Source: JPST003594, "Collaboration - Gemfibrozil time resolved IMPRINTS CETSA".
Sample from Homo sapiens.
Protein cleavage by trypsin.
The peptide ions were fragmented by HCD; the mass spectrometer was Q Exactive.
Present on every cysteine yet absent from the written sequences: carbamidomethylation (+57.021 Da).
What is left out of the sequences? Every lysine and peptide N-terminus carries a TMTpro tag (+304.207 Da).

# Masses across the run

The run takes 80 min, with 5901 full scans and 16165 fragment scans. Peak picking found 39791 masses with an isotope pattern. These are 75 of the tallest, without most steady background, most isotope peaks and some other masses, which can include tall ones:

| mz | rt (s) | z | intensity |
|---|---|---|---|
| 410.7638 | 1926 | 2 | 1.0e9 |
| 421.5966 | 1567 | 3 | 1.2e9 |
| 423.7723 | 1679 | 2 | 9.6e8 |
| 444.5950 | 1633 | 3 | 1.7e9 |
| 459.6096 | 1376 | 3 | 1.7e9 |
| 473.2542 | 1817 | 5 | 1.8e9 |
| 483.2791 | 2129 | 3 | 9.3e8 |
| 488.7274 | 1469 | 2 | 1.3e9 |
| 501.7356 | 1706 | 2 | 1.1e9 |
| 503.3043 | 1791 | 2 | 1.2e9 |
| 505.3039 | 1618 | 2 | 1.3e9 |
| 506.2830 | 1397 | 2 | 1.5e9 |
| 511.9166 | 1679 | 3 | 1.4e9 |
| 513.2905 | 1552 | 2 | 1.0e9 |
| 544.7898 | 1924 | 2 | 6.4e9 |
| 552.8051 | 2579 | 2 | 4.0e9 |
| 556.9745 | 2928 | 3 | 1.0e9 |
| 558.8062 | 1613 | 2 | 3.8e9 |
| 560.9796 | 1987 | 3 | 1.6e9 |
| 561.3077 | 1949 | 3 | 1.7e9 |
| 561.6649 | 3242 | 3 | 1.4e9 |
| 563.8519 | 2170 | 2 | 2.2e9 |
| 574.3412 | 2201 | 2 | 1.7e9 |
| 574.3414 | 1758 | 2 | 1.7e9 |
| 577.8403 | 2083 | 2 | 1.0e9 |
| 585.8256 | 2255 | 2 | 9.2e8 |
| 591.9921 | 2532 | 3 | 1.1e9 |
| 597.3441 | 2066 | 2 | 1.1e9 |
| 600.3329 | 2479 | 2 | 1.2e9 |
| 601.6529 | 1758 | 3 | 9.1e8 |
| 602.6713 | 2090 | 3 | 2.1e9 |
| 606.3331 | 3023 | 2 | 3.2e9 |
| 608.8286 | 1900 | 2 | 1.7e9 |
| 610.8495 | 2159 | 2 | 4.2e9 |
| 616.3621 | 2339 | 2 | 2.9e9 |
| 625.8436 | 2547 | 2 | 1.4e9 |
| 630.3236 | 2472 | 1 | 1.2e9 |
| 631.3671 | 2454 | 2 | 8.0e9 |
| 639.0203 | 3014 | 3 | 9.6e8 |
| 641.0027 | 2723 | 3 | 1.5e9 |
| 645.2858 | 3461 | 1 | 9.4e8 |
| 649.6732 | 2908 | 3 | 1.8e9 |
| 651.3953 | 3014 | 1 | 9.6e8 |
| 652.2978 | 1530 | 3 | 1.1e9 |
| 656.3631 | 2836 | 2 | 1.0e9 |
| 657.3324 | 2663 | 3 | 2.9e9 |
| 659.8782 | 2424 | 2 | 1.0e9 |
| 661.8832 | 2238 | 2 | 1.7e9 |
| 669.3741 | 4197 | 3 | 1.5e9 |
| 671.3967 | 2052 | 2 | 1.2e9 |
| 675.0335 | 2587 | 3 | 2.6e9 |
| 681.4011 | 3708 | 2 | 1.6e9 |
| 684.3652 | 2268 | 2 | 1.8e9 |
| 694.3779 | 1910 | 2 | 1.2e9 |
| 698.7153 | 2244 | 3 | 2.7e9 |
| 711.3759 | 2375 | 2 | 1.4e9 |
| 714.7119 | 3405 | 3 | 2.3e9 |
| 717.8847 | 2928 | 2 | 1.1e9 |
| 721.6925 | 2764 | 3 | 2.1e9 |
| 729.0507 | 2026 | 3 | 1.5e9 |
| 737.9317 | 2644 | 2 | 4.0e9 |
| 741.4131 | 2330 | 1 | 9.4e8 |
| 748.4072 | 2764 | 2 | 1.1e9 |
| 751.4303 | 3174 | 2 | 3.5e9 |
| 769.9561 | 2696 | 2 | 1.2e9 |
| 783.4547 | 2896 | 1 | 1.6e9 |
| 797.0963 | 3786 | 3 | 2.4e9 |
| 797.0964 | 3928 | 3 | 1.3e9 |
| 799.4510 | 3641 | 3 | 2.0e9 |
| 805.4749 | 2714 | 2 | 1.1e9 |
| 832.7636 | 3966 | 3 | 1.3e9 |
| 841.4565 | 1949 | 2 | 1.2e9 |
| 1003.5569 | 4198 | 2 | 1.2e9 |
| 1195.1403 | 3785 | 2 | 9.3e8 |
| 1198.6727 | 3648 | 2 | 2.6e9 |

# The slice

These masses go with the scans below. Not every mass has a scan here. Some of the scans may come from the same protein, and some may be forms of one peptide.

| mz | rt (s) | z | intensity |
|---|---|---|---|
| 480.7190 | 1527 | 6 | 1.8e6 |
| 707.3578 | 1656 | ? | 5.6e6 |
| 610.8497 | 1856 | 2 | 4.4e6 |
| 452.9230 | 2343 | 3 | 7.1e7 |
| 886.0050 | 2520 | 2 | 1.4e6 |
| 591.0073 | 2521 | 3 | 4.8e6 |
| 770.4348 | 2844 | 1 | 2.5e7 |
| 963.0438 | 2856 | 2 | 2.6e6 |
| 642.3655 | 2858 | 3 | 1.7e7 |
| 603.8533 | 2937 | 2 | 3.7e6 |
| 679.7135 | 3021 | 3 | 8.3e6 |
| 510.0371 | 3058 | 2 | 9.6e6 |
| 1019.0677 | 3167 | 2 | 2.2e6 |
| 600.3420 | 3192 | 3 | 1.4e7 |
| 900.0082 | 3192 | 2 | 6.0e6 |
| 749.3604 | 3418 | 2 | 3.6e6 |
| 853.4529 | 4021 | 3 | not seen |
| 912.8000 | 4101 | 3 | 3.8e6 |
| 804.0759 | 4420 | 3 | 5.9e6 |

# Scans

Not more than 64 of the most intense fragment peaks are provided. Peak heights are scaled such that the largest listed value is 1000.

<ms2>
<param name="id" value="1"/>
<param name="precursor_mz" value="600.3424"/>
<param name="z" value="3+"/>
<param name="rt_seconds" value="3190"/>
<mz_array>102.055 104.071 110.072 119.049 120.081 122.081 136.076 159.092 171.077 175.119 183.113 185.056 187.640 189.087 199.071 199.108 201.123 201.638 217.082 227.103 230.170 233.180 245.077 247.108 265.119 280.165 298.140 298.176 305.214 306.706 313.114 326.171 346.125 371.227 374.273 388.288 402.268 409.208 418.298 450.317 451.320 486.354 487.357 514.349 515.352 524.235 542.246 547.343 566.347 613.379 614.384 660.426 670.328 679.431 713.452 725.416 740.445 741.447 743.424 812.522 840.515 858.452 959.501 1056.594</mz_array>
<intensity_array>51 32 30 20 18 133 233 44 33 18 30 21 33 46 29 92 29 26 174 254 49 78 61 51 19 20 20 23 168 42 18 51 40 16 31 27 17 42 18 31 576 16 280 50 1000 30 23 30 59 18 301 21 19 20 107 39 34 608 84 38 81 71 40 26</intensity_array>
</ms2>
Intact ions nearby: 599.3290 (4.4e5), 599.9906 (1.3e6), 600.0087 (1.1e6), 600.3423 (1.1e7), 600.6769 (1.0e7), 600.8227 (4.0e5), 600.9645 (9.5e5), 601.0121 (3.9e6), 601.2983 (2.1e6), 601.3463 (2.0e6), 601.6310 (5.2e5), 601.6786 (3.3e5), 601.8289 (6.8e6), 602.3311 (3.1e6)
Sequence: PLPEVTDEYK - 99%
From: Lupus La protein (SSB, P05455)
Assigned peaks: 451.320 y1 | 614.384 y2 | 743.424 y3 | 858.452 y4 | 959.501 y5 | 402.268 b1 | 515.352 b2 | 741.447 b4 | 840.515 b5 | 1056.594 b7 | 725.416 y3-18 | 374.273 a1 | 487.357 a2 | 713.452 a4 | 812.522 a5 | 183.113 VT-18 internal | 189.087 TD-28 internal | 199.071 TD-18 internal | 199.108 PE-28 internal | 201.123 VT internal | 217.082 TD internal | 227.103 PE internal | 245.077 DE internal | 326.171 PEV internal | 346.125 TDE internal | 542.246 PEVTD internal | 102.055 E immonium | 136.076 Y immonium | 305.214 intact tag

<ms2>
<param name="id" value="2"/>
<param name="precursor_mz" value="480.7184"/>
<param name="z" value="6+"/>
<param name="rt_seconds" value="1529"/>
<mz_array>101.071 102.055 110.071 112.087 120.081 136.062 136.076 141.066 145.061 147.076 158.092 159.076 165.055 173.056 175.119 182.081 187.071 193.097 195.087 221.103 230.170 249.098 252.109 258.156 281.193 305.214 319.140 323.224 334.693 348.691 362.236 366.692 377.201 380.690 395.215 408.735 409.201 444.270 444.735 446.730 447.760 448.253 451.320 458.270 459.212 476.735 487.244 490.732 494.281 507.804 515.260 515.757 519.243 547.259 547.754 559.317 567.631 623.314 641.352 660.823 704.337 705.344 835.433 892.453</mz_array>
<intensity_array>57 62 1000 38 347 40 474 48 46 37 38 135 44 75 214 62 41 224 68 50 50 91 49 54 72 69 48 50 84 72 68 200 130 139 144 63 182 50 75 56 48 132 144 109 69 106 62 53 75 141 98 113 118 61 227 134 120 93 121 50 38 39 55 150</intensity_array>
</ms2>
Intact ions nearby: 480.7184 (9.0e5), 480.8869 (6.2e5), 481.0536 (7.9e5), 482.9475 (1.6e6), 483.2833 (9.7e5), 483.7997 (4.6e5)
Sequence: GM(ox)GGHGYGGAGDASSGFHGGHFVHM(ox)R - 90%
From: Heterogeneous nuclear ribonucleoprotein H3 (HNRNPH3, P31942)
Assigned peaks: 175.119 y1 | 459.212 y3 | 705.344 y5 | 547.259 y9^2 | 362.236 b1 | 623.314 b4 | 380.690 b5^2 | 409.201 b6^2 | 490.732 b7^2 | 519.243 b8^2 | 547.754 b9^2 | 158.092 y1-17 | 258.156 y2-64 | 395.215 y3-64 | 494.281 y4-64 | 641.352 y5-64 | 835.433 y7-64 | 892.453 y8-64 | 515.260 y9-64^2 | 559.317 b4-64 | 141.066 AS-18 internal | 145.061 SG internal | 159.076 AS internal | 173.056 GD internal | 187.071 DA internal | 195.087 GH internal | 252.109 GGH internal | 110.071 H immonium | 112.087 R-17 immonium | 120.081 F immonium | 136.076 Y immonium | 305.214 intact tag | 515.757 y9-64^2 M+1

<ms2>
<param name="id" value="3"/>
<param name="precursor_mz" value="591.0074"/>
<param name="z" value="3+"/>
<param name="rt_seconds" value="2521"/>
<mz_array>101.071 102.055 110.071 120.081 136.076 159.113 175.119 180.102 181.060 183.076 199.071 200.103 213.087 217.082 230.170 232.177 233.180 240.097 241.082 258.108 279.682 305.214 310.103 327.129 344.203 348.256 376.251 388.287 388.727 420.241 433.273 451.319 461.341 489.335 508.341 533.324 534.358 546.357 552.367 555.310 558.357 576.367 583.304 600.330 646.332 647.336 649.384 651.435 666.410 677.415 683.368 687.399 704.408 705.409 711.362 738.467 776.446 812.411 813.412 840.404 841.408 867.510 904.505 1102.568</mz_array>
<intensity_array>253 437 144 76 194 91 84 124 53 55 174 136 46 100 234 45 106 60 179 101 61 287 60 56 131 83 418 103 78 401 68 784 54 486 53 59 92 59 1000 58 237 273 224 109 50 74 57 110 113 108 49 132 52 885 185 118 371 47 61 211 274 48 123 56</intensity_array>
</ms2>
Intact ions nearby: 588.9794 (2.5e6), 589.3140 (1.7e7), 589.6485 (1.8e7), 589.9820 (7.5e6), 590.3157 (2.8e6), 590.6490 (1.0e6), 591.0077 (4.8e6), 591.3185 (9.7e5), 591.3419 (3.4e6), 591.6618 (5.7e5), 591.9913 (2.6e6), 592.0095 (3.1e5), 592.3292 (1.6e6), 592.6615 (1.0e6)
Sequence: AISEAQESVTK - 99%
From: Zinc finger CCCH domain-containing protein 14 (ZC3H14, Q6PJT7)
Assigned peaks: 451.319 y1 | 552.367 y2 | 651.435 y3 | 738.467 y4 | 867.510 y5 | 376.251 b1 | 489.335 b2 | 576.367 b3 | 705.409 b4 | 776.446 b5 | 904.505 b6 | 534.358 y2-18 | 558.357 b3-18 | 687.399 b4-18 | 1102.568 b8-18 | 348.256 a1 | 461.341 a2 | 677.415 a4 | 199.071 SE-18 internal | 200.103 AQ internal | 217.082 SE internal | 240.097 QE-18 internal | 258.108 QE internal | 101.071 Q immonium | 102.055 E immonium | 305.214 intact tag

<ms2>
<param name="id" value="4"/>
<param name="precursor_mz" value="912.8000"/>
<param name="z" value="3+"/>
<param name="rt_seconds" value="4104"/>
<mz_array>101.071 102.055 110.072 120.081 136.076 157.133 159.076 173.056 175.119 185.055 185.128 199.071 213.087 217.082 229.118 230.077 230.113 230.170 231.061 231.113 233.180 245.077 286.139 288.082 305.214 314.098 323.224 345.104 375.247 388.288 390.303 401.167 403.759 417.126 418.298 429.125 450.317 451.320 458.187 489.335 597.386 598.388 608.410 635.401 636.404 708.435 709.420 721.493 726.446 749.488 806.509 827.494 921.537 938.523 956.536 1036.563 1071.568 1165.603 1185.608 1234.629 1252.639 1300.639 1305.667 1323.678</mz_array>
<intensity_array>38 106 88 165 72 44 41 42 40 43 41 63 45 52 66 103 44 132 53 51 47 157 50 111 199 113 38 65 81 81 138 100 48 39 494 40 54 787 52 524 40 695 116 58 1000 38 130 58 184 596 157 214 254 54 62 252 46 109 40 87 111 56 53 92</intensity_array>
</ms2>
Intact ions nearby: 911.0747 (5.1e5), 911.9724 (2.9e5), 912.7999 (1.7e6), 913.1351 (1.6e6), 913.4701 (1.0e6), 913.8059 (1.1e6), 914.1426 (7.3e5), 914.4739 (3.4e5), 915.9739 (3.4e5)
Sequence: IAFLGDDESALDNDETQFK - 99%
From: Myotubularin-related protein 12 (MTMR12, Q9C0I1)
Assigned peaks: 451.320 y1 | 598.388 y2 | 726.446 y3 | 827.494 y4 | 956.536 y5 | 1071.568 y6 | 1185.608 y7 | 1300.639 y8 | 418.298 b1 | 489.335 b2 | 636.404 b3 | 749.488 b4 | 806.509 b5 | 921.537 b6 | 1036.563 b7 | 1165.603 b8 | 1252.639 b9 | 1323.678 b10 | 708.435 y3-18 | 709.420 y3-17 | 938.523 y5-18 | 1234.629 b9-18 | 1305.667 b10-18 | 390.303 a1 | 608.410 a3 | 721.493 a4 | 157.133 AL-28 internal | 159.076 SA internal | 173.056 GD internal | 185.128 AL internal | 199.071 ES-18 internal | 217.082 ES internal | 229.118 LD internal | 230.077 DN internal | 230.113 TQ internal | 231.061 DD internal | 245.077 DE internal | 286.139 LGD internal | 288.082 GDD internal | 345.104 DND internal | 401.167 LGDD internal | 417.126 GDDE internal | 458.187 LDND internal | 101.071 Q immonium | 102.055 E immonium | 120.081 F immonium | 305.214 intact tag

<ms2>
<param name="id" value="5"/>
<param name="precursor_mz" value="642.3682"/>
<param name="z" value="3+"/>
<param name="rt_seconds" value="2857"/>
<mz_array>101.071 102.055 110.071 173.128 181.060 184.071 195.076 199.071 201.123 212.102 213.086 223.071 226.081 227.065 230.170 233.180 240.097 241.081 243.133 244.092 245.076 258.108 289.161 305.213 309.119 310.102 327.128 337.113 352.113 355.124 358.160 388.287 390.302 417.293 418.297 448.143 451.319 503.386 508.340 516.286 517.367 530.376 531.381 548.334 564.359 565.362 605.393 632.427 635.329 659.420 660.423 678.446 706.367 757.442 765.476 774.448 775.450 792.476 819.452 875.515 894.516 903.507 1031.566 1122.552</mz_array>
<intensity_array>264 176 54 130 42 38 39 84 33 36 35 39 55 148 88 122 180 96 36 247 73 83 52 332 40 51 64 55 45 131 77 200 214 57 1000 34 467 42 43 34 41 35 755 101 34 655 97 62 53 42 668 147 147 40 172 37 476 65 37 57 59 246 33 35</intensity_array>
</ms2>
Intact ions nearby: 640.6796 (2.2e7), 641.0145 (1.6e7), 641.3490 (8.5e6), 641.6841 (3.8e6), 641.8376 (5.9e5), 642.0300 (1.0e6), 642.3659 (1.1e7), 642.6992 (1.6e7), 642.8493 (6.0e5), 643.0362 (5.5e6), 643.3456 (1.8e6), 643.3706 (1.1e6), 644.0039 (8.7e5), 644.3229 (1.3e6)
Sequence: IIEDQQESLNK - 99%
From: Lupus La protein (SSB, P05455)
Assigned peaks: 451.319 y1 | 565.362 y2 | 678.446 y3 | 765.476 y4 | 894.516 y5 | 418.297 b1 | 531.381 b2 | 660.423 b3 | 775.450 b4 | 903.507 b5 | 1031.566 b6 | 548.334 y2-17 | 757.442 b4-18 | 390.302 a1 | 503.386 a2 | 632.427 a3 | 875.515 a5 | 173.128 SL-28 internal | 201.123 SL internal | 227.065 ED-18 internal | 240.097 QE-18 internal | 243.133 IE internal | 244.092 DQ internal | 245.076 ED internal | 258.108 QE internal | 358.160 IED internal | 101.071 Q immonium | 102.055 E immonium | 305.213 intact tag

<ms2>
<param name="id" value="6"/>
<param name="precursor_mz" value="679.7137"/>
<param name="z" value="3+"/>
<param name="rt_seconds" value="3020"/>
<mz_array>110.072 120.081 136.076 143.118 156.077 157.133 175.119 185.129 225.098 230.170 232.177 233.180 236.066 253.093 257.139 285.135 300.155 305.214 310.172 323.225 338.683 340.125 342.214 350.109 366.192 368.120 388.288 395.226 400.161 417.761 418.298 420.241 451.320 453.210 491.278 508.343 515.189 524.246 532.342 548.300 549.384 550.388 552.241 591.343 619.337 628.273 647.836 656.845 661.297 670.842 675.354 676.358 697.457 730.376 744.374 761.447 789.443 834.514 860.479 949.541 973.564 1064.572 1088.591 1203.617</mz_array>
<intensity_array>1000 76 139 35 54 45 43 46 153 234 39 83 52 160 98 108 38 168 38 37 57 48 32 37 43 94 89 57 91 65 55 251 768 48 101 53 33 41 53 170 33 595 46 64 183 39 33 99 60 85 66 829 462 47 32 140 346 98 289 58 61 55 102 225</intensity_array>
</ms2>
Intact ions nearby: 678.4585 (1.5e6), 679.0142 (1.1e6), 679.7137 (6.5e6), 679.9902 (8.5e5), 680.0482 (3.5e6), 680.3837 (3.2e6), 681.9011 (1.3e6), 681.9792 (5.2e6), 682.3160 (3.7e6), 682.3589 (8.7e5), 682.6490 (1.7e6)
Sequence: N(deam)QQIARPSQEEK - 99%
From: Nuclear receptor corepressor 1 (NCOR1, O75376)
Assigned peaks: 451.320 y1 | 420.241 b1 | 548.300 b2 | 676.358 b3 | 789.443 b4 | 860.479 b5 | 761.447 a4 | 305.214 intact tag

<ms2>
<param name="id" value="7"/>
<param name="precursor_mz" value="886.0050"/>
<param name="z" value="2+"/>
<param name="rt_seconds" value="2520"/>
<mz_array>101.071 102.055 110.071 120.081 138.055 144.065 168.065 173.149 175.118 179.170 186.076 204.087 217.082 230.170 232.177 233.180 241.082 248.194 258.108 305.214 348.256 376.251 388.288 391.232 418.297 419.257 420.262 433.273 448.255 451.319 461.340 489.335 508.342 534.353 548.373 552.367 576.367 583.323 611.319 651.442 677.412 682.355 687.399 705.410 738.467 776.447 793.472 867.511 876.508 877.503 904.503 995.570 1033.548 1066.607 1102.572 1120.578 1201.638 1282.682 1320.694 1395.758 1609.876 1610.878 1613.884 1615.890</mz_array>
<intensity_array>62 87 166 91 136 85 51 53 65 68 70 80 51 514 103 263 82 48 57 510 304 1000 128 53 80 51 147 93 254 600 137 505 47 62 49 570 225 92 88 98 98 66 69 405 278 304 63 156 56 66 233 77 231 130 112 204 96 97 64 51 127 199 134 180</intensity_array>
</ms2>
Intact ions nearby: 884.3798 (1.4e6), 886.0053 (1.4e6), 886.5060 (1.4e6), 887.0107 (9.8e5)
Same neutral mass as scan 3, at another charge and at about the same time. Shared peaks include that scan's b3, b4, b5, b6, y1, y2, y4 and y5.
Sequence: AISEAQESVTK - 99%
From: Zinc finger CCCH domain-containing protein 14 (ZC3H14, Q6PJT7)
Assigned peaks: 451.319 y1 | 552.367 y2 | 738.467 y4 | 867.511 y5 | 995.570 y6 | 1066.607 y7 | 1282.682 y9 | 1395.758 y10 | 376.251 b1 | 489.335 b2 | 576.367 b3 | 705.410 b4 | 776.447 b5 | 904.503 b6 | 1033.548 b7 | 1120.578 b8 | 1320.694 b10 | 534.353 y2-18 | 687.399 b4-18 | 1102.572 b8-18 | 1201.638 b9-18 | 348.256 a1 | 461.340 a2 | 548.373 a3 | 677.412 a4 | 876.508 a6 | 217.082 SE internal | 258.108 QE internal | 101.071 Q immonium | 102.055 E immonium | 305.214 intact tag

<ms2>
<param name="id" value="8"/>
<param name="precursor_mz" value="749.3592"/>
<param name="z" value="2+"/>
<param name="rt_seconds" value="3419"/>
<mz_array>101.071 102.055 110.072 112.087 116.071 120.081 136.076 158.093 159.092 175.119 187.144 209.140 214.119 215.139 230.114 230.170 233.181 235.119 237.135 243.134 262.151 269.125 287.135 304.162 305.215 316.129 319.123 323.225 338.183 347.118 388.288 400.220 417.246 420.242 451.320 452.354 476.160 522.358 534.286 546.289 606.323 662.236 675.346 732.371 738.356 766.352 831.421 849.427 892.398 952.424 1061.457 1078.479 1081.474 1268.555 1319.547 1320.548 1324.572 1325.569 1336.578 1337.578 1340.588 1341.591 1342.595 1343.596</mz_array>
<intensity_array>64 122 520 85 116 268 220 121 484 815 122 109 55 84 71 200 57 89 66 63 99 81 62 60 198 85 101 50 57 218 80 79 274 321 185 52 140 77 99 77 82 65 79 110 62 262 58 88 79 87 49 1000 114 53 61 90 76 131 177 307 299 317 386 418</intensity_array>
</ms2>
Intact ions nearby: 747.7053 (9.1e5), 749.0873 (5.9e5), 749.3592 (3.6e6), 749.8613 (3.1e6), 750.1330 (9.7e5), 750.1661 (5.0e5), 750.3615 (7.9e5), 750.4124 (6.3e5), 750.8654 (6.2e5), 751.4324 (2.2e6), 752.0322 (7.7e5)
Sequence: DWCWELER - 99%
From: Myotubularin-related protein 12 (MTMR12, Q9C0I1)
Assigned peaks: 175.119 y1 | 304.162 y2 | 417.246 y3 | 546.289 y4 | 732.371 y5 | 892.398 y6 | 1078.479 y7 | 420.242 b1 | 606.323 b2 | 766.352 b3 | 952.424 b4 | 1081.474 b5 | 158.093 y1-17 | 287.135 y2-17 | 400.220 y3-17 | 1061.457 y7-17 | 738.356 a3 | 476.160 CWE internal | 662.236 WCWE internal | 102.055 E immonium | 112.087 R-17 immonium | 159.092 W immonium | 305.215 intact tag

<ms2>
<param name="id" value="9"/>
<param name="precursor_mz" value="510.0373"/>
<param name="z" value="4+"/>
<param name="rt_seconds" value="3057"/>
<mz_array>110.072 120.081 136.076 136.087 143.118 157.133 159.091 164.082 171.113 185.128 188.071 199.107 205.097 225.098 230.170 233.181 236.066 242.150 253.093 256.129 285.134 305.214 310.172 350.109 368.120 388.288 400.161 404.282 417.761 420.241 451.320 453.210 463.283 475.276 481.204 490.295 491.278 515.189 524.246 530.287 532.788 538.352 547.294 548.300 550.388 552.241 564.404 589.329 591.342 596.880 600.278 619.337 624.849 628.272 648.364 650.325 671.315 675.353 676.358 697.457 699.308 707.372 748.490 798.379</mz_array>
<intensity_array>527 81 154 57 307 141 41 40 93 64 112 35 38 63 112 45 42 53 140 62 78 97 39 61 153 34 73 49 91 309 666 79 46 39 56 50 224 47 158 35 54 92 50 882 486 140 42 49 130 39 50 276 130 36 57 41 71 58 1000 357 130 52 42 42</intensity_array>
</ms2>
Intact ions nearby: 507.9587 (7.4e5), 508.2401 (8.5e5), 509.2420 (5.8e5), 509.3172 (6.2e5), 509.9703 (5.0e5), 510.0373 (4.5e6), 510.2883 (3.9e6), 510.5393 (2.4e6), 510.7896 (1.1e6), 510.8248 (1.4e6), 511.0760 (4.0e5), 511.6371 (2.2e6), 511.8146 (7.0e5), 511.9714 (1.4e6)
Same neutral mass as scan 6, at another charge. Shared peaks include scan 6's b1, b2, b3 and y1.
Sequence: N(deam)QQIARPSQEEK - 98%
From: Nuclear receptor corepressor 1 (NCOR1, O75376)
Assigned peaks: 451.320 y1 | 589.329 y7^2 | 624.849 y8^2 | 420.241 b1 | 548.300 b2 | 676.358 b3 | 530.287 b2-18 | 648.364 a3 | 305.214 intact tag

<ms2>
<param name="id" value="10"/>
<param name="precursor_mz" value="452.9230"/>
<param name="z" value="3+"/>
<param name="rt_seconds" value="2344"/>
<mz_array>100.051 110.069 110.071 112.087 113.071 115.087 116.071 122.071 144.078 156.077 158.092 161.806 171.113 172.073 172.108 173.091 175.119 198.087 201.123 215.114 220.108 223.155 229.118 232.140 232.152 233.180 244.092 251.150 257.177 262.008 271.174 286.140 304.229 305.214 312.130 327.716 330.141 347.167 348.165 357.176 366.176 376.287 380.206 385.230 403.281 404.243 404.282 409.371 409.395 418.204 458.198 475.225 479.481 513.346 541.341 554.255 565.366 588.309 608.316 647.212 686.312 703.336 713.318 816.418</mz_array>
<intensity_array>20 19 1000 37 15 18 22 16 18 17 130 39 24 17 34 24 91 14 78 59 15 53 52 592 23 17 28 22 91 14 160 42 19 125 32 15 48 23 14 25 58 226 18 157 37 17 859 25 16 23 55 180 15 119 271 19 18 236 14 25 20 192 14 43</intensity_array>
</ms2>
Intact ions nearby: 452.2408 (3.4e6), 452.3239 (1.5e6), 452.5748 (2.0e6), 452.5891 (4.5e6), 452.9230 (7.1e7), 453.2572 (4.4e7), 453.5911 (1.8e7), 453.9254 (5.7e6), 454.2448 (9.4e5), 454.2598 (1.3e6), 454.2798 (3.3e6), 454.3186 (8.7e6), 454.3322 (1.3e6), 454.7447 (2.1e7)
Sequence: VHIDIGADGR - 99%
From: Heterogeneous nuclear ribonucleoprotein H3 (HNRNPH3, P31942)
Assigned peaks: 175.119 y1 | 232.140 y2 | 347.167 y3 | 418.204 y4 | 475.225 y5 | 588.309 y6 | 703.336 y7 | 816.418 y8 | 404.282 b1 | 541.341 b2 | 271.174 b2^2 | 327.716 b3^2 | 385.230 b4^2 | 158.092 y1-17 | 215.114 y2-17 | 330.141 y3-17 | 458.198 y5-17 | 686.312 y7-17 | 376.287 a1 | 513.346 a2 | 171.113 IG internal | 201.123 ID-28 internal | 223.155 HI-28 internal | 229.118 ID internal | 244.092 GAD internal | 251.150 HI internal | 286.140 DIG internal | 357.176 DIGA internal | 366.176 HID internal | 110.071 H immonium | 112.087 R-17 immonium | 305.214 intact tag

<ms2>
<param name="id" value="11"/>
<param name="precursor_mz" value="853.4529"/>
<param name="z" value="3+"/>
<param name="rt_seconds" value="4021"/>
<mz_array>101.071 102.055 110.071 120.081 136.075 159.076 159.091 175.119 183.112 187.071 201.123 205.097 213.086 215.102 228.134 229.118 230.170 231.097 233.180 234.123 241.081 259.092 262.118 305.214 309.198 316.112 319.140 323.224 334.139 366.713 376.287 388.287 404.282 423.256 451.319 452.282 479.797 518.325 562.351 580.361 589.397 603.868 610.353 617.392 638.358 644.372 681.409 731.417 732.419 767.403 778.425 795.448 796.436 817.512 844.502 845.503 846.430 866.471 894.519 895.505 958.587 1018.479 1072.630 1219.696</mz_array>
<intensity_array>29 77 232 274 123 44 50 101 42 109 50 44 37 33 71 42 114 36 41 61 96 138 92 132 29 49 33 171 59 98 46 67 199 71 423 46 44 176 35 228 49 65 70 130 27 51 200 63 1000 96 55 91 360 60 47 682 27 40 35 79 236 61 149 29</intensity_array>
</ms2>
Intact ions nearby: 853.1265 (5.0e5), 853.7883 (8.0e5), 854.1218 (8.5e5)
Sequence: VNVDIINFGEEEVN(deam)TEK - 95%
From: 26S proteasome non-ATPase regulatory subunit 4 (PSMD4, P55036) (or a close relative)
Assigned peaks: 451.319 y1 | 580.361 y2 | 681.409 y3 | 796.436 y4 | 895.505 y5 | 404.282 b1 | 518.325 b2 | 617.392 b3 | 732.419 b4 | 845.503 b5 | 958.587 b6 | 1072.630 b7 | 1219.696 b8 | 562.351 y2-18 | 778.425 y4-18 | 376.287 a1 | 589.397 a3 | 817.512 a5 | 159.076 GE-28 internal | 187.071 GE internal | 201.123 DI-28 internal | 205.097 FG internal | 213.086 TE-18 internal | 215.102 VD internal | 228.134 IN internal | 229.118 DI internal | 231.097 TE internal | 234.123 NF-28 internal | 241.081 EE-18 internal | 259.092 EE internal | 262.118 NF internal | 316.112 GEE internal | 319.140 NFG internal | 334.139 FGE internal | 102.055 E immonium | 120.081 F immonium | 305.214 intact tag

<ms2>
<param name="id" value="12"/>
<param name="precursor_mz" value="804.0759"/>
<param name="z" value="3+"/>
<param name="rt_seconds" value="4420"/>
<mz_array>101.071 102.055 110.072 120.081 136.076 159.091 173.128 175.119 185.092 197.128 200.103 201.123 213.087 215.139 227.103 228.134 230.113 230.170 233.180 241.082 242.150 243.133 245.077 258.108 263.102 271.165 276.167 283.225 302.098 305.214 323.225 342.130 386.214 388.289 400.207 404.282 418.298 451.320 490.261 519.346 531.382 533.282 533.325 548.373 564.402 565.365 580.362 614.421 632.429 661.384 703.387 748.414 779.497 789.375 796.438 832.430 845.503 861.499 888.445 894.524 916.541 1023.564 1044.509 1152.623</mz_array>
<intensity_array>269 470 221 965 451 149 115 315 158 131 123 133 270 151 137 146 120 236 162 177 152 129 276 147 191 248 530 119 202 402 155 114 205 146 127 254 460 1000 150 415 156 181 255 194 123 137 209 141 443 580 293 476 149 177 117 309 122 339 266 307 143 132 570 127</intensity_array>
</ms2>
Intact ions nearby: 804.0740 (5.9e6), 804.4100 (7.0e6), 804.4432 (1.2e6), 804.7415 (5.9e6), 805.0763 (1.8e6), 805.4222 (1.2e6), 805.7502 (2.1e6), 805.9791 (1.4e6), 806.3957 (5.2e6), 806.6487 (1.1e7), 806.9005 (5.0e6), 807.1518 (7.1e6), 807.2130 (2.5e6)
Sequence: LTIFDEEVDPDEGLFGPGR - 99%
From: HCLS1-binding protein 3 (HS1BP3, Q53T59)
Assigned peaks: 175.119 y1 | 386.214 y4 | 533.282 y5 | 703.387 y7 | 832.430 y8 | 1044.509 y10 | 418.298 b1 | 519.346 b2 | 632.429 b3 | 779.497 b4 | 894.524 b5 | 1023.564 b6 | 614.421 b3-18 | 302.098 DEG internal | 342.130 PDE internal | 102.055 E immonium | 120.081 F immonium | 305.214 intact tag

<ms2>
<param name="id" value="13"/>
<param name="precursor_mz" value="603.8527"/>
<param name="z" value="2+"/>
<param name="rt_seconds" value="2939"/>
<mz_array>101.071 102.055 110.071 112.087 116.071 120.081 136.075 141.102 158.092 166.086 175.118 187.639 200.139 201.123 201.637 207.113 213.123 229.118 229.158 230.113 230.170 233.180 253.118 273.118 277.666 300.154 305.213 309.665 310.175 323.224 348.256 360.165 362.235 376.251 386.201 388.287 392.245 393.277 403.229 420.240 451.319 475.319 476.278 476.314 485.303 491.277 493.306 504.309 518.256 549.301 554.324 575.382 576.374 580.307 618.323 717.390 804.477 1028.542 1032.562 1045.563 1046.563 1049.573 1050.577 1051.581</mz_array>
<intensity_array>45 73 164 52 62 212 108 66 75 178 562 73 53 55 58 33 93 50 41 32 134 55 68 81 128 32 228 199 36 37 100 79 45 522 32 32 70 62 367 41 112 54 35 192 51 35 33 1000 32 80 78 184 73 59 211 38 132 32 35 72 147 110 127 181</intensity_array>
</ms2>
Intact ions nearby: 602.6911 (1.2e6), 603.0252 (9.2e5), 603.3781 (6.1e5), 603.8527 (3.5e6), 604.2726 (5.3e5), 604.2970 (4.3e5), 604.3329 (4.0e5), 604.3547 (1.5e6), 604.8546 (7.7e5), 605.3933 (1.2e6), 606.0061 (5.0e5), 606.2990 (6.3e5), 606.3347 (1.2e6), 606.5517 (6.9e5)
Sequence: SLALDIDR - 99%
From: BET1-like protein (BET1L, Q9NYM9)
Assigned peaks: 175.118 y1 | 403.229 y3 | 518.256 y4 | 392.245 b1 | 804.477 b5 | 158.092 y1-17 | 273.118 y2-17 | 386.201 y3-17 | 112.087 R-17 immonium | 305.213 intact tag

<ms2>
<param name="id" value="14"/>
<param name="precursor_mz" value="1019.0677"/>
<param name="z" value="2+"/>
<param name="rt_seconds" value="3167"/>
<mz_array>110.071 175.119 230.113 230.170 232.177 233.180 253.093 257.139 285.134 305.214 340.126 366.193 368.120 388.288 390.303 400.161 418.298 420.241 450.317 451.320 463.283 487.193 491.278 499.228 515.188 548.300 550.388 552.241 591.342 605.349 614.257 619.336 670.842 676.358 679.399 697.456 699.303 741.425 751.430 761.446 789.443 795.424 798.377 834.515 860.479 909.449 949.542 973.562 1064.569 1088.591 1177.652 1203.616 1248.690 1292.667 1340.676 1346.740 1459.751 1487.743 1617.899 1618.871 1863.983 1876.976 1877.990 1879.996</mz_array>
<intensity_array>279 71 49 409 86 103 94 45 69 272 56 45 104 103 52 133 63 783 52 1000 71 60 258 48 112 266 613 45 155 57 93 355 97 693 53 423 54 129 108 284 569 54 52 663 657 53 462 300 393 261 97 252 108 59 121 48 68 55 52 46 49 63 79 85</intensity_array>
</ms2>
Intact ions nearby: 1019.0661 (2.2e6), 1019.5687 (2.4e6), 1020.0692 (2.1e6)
Same neutral mass as scan 9, at another charge, but 2 min later. The peaks in common include that scan's b1, b2, b3 and y1.
Sequence: N(deam)QQIARPSQEEK - 95%
From: Nuclear receptor corepressor 1 (NCOR1, O75376)
Assigned peaks: 451.320 y1 | 1177.652 y7 | 1248.690 y8 | 1617.899 y11 | 420.241 b1 | 548.300 b2 | 676.358 b3 | 789.443 b4 | 860.479 b5 | 761.446 a4 | 305.214 intact tag

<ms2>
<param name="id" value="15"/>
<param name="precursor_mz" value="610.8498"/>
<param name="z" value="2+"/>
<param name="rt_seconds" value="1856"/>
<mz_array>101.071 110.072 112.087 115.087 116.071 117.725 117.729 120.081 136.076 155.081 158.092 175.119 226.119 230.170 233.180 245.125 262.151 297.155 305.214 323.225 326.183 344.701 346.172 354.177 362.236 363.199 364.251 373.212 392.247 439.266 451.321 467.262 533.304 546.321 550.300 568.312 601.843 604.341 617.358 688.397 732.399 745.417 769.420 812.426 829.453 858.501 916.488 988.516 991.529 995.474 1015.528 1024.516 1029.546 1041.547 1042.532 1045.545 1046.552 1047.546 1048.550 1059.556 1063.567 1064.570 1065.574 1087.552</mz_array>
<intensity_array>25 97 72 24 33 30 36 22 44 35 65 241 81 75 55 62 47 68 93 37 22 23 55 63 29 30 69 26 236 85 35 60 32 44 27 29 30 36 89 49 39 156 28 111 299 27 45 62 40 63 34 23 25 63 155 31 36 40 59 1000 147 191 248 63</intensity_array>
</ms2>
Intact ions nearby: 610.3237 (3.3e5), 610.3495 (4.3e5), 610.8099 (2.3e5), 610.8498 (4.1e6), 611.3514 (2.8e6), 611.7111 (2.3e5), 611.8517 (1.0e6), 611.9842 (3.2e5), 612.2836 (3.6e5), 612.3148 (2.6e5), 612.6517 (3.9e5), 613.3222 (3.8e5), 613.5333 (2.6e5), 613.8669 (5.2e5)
Sequence: SPGAAGLTSR - 99%
From: HCLS1-binding protein 3 (HS1BP3, Q53T59)
Assigned peaks: 175.119 y1 | 262.151 y2 | 363.199 y3 | 533.304 y5 | 604.341 y6 | 732.399 y8 | 829.453 y9 | 392.247 b1 | 546.321 b3 | 617.358 b4 | 688.397 b5 | 745.417 b6 | 858.501 b7 | 158.092 y1-17 | 245.125 y2-17 | 346.172 y3-17 | 812.426 y9-17 | 364.251 a1 | 601.843 precursor-18^2 | 226.119 PGA internal | 297.155 PGAA internal | 354.177 PGAAG internal | 467.262 PGAAGL internal | 112.087 R-17 immonium | 305.214 intact tag

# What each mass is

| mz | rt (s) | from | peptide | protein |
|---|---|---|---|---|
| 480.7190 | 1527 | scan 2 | GM(ox)GGHGYGGAGDASSGFHGGHFVHM(ox)R | HNRNPH3 |
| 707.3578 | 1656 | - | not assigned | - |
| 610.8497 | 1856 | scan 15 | SPGAAGLTSR | HS1BP3 |
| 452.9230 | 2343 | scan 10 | VHIDIGADGR | HNRNPH3 |
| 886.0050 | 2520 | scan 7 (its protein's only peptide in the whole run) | AISEAQESVTK | ZC3H14 (rests on one peptide) |
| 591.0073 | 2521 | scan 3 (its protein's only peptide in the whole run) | AISEAQESVTK | ZC3H14 (rests on one peptide) |
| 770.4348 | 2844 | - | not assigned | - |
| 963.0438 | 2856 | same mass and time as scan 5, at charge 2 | IIEDQQESLNK | SSB |
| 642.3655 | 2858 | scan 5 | IIEDQQESLNK | SSB |
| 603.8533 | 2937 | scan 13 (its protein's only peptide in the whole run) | SLALDIDR | BET1L (rests on one peptide) |
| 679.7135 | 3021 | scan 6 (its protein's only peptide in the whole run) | N(deam)QQIARPSQEEK | NCOR1 (rests on one peptide) |
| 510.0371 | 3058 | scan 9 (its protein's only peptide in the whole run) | N(deam)QQIARPSQEEK | NCOR1 (rests on one peptide) |
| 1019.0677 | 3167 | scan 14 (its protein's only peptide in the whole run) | N(deam)QQIARPSQEEK | NCOR1 (rests on one peptide) |
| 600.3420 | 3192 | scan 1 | PLPEVTDEYK | SSB |
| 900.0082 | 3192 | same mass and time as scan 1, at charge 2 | PLPEVTDEYK | SSB |
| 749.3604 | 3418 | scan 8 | DWCWELER | MTMR12 |
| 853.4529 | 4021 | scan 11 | VNVDIINFGEEEVN(deam)TEK | PSMD4 (or a close relative) |
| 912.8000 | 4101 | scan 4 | IAFLGDDESALDNDETQFK | MTMR12 |
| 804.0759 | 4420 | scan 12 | LTIFDEEVDPDEGLFGPGR | HS1BP3 |

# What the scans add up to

- Scans 1 and 5: 2 peptides of Lupus La protein (SSB, P05455). These scans cover residues 96-105 and 318-328 of its 408 residues.
- Scans 2 and 10: 2 peptides of Heterogeneous nuclear ribonucleoprotein H3 (HNRNPH3, P31942). These scans cover residues 175-200 and 223-232 of its 346 residues.
- Scans 4 and 8: 2 peptides of Myotubularin-related protein 12 (MTMR12, Q9C0I1). These scans cover residues 82-100 and 210-217 of its 747 residues.
- Scans 12 and 15: 2 peptides of HCLS1-binding protein 3 (HS1BP3, Q53T59). These scans cover residues 139-148 and 228-246 of its 392 residues.